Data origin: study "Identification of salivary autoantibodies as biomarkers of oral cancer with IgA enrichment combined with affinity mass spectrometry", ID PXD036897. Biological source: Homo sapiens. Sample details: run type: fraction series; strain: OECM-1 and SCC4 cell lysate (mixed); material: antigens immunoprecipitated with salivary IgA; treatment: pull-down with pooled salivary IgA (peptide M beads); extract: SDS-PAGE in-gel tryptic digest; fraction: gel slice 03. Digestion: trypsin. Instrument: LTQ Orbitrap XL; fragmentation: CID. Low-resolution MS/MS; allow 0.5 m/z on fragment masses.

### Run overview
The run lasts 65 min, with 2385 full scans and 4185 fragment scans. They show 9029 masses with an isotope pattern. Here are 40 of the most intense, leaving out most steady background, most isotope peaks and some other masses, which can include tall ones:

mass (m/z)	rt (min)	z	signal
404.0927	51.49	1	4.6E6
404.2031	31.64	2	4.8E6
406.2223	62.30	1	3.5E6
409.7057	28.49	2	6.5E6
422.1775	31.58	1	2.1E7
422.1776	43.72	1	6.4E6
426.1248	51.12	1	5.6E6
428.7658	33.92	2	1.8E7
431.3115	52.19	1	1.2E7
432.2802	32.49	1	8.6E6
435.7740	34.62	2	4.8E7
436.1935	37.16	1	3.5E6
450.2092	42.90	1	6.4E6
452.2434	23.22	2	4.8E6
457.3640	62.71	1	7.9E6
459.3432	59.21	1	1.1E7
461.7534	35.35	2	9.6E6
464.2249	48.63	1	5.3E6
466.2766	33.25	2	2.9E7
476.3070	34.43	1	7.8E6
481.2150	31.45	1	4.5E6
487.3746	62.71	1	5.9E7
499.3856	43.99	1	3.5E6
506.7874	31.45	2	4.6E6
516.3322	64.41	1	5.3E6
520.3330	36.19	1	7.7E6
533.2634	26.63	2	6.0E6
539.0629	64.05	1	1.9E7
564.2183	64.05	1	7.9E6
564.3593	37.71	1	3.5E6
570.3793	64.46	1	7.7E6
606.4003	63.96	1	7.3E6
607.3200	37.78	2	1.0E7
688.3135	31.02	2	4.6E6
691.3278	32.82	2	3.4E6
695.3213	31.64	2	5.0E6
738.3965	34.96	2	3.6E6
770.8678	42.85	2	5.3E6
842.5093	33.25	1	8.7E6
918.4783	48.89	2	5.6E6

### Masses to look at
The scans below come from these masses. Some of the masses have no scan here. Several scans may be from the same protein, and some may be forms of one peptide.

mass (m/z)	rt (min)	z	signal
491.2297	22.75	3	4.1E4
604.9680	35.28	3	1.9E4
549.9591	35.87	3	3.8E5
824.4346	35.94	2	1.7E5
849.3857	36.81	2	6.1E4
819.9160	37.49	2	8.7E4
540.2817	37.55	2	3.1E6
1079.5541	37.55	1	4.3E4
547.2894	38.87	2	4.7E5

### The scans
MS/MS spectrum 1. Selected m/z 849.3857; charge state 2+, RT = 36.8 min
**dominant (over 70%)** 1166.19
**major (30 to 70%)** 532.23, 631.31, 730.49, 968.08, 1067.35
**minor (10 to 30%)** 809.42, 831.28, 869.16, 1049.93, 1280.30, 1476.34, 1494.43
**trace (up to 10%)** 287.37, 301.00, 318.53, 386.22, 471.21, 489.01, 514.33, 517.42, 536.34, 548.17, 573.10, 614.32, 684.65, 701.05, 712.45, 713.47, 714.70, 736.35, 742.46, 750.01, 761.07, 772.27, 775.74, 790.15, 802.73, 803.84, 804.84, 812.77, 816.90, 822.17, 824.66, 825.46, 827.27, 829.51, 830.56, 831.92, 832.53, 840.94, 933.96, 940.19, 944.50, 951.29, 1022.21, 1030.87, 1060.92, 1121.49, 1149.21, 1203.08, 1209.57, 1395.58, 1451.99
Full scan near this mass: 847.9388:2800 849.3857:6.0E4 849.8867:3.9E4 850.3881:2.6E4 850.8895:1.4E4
Explained peaks:
* 532.23 = y5
* 631.31 = y6 +V
* 730.49 = y7 +V
* 829.51 = y8 +V
* 944.50 = y9 +D
* 548.17 = y10^2 +C[Trioxidation]
* 1209.57 = y11 +N
* 1395.58 = y13 +GE
* 489.01 = b5
* 869.16 = b8 +NC[Trioxidation]D
* 968.08 = b9 +V
* 1067.35 = b10 +V
* 1166.19 = b11 +V
* 1280.30 = b12 +N
* 1494.43 = b14 +TL
* 514.33 = y5-H2O
* 614.32 = y6-NH3
* 712.45 = y7-H2O
* 471.21 = b5-H2O
* 951.29 = b9-NH3
* 1149.21 = b11-NH3
* 1476.34 = b14-H2O
Best candidate: QSSGENC[Trioxidation]DVVVNTLGK (0.90)
Protein: Polymeric immunoglobulin receptor (PIGR, P01833)

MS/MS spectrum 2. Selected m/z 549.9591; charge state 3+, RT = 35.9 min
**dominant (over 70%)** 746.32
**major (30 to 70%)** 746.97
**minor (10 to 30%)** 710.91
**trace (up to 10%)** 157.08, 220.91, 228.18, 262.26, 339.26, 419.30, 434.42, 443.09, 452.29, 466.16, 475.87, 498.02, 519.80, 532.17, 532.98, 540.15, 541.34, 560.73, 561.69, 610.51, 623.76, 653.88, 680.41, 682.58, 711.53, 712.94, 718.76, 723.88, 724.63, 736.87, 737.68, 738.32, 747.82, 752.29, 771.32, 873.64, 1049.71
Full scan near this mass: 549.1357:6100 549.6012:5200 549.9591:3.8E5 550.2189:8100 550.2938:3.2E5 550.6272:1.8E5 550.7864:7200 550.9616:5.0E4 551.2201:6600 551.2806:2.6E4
Explained peaks:
* 339.26 = y5^2
* 419.30 = y6^2 +C[Carbamidomethyl]
* 560.73 = y9^2 +AVL
* 610.51 = y10^2 +V
* 682.58 = y12^2 +GS
* 710.91 = y13^2 +G
* 746.32 = y14^2 +A
* 498.02 = y14^3
Best candidate: GVAGGSVAVLC[Carbamidomethyl]PYNRK (0.99)
Protein: Polymeric immunoglobulin receptor (PIGR, P01833)

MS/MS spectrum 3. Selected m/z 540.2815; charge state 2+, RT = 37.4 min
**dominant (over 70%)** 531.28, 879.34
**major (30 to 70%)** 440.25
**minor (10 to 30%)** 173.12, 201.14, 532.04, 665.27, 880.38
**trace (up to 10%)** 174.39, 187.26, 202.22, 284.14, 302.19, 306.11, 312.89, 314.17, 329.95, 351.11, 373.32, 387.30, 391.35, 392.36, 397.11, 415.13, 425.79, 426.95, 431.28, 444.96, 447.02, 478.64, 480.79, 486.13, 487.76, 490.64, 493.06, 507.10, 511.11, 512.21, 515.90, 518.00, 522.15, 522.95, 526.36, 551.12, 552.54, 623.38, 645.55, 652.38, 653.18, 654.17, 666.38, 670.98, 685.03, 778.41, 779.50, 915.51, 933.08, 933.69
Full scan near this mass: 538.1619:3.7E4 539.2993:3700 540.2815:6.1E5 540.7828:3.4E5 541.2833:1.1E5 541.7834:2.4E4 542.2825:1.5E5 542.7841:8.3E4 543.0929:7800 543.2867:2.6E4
Explained peaks:
* 391.35 = y3 +PFK
* 551.12 = y4 +C[Carbamidomethyl]
* 665.27 = y5 +N
* 778.41 = y6 +I
* 879.34 = y7 +T
* 440.25 = y7^2
* 201.14 = b2 +TV
* 302.19 = b3 +T
* 373.32 = y3-H2O
* 284.14 = b3-H2O
* 397.11 = b4-H2O
* 512.21 = b5-NH3
* 915.51 = b8-H2O
* 173.12 = a2
* 531.28 = prec-H2O^2
* 666.38 = y5 13C
* 779.50 = y6 13C
* 880.38 = y7 13C
Best candidate: TVTINC[Carbamidomethyl]PFK (0.99)
Protein: Polymeric immunoglobulin receptor (PIGR, P01833)

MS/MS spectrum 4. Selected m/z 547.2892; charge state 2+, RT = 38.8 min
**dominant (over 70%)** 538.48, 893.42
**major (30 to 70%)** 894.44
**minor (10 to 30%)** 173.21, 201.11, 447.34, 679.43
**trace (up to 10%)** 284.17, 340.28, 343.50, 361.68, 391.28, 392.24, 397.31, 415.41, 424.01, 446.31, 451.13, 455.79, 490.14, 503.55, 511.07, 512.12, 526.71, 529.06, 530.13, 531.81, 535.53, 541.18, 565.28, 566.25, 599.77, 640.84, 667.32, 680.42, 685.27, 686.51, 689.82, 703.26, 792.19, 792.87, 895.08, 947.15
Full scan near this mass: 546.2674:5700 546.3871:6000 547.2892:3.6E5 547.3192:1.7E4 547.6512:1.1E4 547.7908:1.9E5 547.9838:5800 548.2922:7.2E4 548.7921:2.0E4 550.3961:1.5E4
Relative to scan 3, the neutral mass is about 14.02 Da heavier. The peaks in common include that scan's b2 and y3. Moved by the same mass, divided by the ion's charge: scan 3's y4 to 565.28, y5 to 679.43, y6 to 792.19, y7 to 893.42, y7^2 to 447.34.
Explained peaks:
* 391.28 = y3 +PFK
* 565.28 = y4 +C[Propionamide]
* 679.43 = y5 +N
* 792.19 = y6 +I
* 893.42 = y7 +T
* 447.34 = y7^2
* 201.11 = b2 +TV
* 703.26 = b6
* 397.31 = b4-H2O
* 685.27 = b6-H2O
* 173.21 = a2
* 538.48 = prec-H2O^2
* 680.42 = y5 13C
* 894.44 = y7 13C
Best candidate: TVTINC[Propionamide]PFK (0.90)
Protein: Polymeric immunoglobulin receptor (PIGR, P01833)

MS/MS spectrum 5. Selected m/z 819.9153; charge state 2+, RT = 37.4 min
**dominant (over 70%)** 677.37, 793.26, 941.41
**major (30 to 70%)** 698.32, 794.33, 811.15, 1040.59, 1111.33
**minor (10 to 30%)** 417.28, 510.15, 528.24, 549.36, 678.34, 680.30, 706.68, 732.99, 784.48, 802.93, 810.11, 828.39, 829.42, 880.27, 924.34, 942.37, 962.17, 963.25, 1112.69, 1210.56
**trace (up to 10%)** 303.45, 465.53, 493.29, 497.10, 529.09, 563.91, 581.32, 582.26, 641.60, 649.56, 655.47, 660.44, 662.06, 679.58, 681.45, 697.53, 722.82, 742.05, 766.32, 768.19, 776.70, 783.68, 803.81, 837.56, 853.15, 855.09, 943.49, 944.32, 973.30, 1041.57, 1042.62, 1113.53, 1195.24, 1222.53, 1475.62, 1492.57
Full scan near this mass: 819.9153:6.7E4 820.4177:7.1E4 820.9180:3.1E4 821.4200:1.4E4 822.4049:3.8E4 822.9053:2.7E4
Explained peaks:
* 417.28 = y3 +NRK
* 677.37 = y5 +PY
* 828.39 = y6 +C[Trioxidation]
* 941.41 = y7 +L
* 1040.59 = y8 +V
* 1111.33 = y9 +A
* 1210.56 = y10 +V
* 649.56 = y11^2 +S
* 706.68 = y13^2 +GG
* 742.05 = y14^2 +A
* 528.24 = b7
* 698.32 = b9 +AV
* 1222.53 = b13
* 1492.57 = b15 +NR
* 660.44 = y5-NH3
* 924.34 = y7-NH3
* 732.99 = y14-H2O^2
* 510.15 = b7-H2O
* 581.32 = b8-H2O
* 680.30 = b9-H2O
* 944.32 = b11-H2O
* 1475.62 = b15-NH3
* 811.15 = prec-H2O^2
* 678.34 = y5 13C
* 681.45 = b9-H2O 13C
* 942.37 = y7 13C
Best candidate: GVAGGSVAVLC[Trioxidation]PYNRK (0.90)
Protein: Polymeric immunoglobulin receptor (PIGR, P01833)

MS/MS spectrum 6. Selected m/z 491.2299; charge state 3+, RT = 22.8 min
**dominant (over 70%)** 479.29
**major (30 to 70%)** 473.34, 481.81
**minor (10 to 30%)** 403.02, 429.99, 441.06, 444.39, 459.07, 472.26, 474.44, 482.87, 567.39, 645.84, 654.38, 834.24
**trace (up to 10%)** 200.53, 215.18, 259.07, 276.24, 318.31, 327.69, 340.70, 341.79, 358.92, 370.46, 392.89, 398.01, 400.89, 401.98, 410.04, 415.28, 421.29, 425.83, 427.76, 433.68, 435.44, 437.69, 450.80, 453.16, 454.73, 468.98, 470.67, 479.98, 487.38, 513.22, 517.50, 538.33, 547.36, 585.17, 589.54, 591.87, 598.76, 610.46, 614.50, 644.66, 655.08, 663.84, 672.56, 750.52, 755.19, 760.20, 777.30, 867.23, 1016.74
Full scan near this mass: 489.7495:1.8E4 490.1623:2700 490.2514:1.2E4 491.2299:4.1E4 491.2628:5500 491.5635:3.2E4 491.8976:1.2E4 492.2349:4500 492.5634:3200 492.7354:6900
Explained peaks: -
Best candidate: no confident match

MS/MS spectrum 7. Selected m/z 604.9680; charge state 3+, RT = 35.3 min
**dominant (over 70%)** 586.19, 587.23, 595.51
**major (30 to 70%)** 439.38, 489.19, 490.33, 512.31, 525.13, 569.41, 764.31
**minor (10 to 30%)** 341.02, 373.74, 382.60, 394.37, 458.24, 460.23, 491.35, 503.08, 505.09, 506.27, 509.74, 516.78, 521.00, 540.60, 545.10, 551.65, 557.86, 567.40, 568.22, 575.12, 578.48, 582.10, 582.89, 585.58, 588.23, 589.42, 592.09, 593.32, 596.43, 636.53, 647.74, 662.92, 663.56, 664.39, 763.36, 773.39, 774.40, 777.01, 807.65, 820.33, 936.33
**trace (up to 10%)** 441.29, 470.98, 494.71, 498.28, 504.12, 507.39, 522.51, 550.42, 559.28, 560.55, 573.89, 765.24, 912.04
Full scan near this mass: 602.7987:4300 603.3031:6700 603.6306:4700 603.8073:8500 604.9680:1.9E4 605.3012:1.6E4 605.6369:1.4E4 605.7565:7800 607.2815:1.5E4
Explained peaks:
* 489.19 = y4
* 764.31 = y6 +QM[Oxidation]
* 439.38 = y7^2 +L
* 521.00 = y8^2 +Y
* 559.28 = b5
* 773.39 = b7 +TL
* 936.33 = b8 +Y
* 525.13 = b9^2 +L
* 589.42 = b10^2 +Q
* 662.92 = b11^2 +M[Oxidation]
* 763.36 = b13^2 +NS
* 765.24 = y6 13C
Best candidate: DNSKNTLYLQM[Oxidation]NSLR (0.80)
Protein: Immunoglobulin heavy variable 3-30-3 (IGHV3-30-3, P0DP02) (or a close relative), if the peptide is right

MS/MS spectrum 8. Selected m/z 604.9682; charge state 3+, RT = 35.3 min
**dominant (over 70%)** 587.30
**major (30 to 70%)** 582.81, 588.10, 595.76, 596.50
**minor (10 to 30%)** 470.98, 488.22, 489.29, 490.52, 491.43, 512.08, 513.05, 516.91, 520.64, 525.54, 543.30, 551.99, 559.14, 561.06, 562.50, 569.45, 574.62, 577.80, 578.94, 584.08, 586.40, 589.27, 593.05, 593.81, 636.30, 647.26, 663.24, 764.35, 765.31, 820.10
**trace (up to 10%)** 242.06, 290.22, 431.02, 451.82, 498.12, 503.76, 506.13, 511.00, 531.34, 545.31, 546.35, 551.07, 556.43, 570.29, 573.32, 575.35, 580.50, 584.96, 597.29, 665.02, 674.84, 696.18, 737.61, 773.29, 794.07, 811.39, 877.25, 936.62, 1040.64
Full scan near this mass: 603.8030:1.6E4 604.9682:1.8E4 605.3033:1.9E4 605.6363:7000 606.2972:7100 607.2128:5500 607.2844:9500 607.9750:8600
Explained peaks: -
Best candidate: none found

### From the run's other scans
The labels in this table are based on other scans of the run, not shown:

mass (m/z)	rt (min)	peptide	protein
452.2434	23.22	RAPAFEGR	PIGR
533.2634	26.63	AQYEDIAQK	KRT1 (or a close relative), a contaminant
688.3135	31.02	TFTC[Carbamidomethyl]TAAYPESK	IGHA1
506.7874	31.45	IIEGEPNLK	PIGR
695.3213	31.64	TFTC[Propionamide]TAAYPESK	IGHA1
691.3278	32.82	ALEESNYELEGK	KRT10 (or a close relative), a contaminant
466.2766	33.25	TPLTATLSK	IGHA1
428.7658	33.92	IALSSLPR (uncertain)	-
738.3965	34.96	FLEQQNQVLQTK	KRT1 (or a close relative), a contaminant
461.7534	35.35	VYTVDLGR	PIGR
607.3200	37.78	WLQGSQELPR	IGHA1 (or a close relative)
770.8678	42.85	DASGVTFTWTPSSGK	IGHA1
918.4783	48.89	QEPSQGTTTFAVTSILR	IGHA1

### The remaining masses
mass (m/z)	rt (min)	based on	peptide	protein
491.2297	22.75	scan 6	unknown	-
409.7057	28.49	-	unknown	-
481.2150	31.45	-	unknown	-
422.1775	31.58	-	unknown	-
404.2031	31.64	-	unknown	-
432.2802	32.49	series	probably an ethoxylated polymer, one of a series with steps of C2H4O	-
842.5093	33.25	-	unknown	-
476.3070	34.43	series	probably an ethoxylated polymer, one of a series with steps of C2H4O	-
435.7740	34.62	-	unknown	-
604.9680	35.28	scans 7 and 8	DNSKNTLYLQM[Oxidation]NSLR (uncertain)	IGHV3-30-3 (or a close relative), if the peptide is right
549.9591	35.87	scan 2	GVAGGSVAVLC[Carbamidomethyl]PYNRK	PIGR
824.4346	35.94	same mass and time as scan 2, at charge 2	GVAGGSVAVLC[Carbamidomethyl]PYNRK	PIGR
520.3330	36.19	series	probably an ethoxylated polymer, one of a series with steps of C2H4O	-
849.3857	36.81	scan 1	QSSGENC[Trioxidation]DVVVNTLGK	PIGR
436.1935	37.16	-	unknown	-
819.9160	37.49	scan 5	GVAGGSVAVLC[Trioxidation]PYNRK	PIGR
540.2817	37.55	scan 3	TVTINC[Carbamidomethyl]PFK	PIGR
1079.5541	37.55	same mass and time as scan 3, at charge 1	TVTINC[Carbamidomethyl]PFK	PIGR
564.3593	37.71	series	probably an ethoxylated polymer, one of a series with steps of C2H4O	-
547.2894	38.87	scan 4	TVTINC[Propionamide]PFK	PIGR
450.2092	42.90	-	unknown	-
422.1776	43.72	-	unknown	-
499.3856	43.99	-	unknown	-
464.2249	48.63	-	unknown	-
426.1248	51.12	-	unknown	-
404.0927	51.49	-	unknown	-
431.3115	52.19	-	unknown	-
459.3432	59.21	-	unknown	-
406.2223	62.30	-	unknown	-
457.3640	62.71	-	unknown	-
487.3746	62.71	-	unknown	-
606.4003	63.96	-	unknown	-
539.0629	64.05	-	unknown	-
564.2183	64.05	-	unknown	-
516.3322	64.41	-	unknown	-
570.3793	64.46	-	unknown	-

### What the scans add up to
- Scans 1, 2, 3, 4 and 5: 3 peptides of Polymeric immunoglobulin receptor (PIGR, P01833). These scans cover residues 147-155, 273-288 and 361-376 of its 764 residues.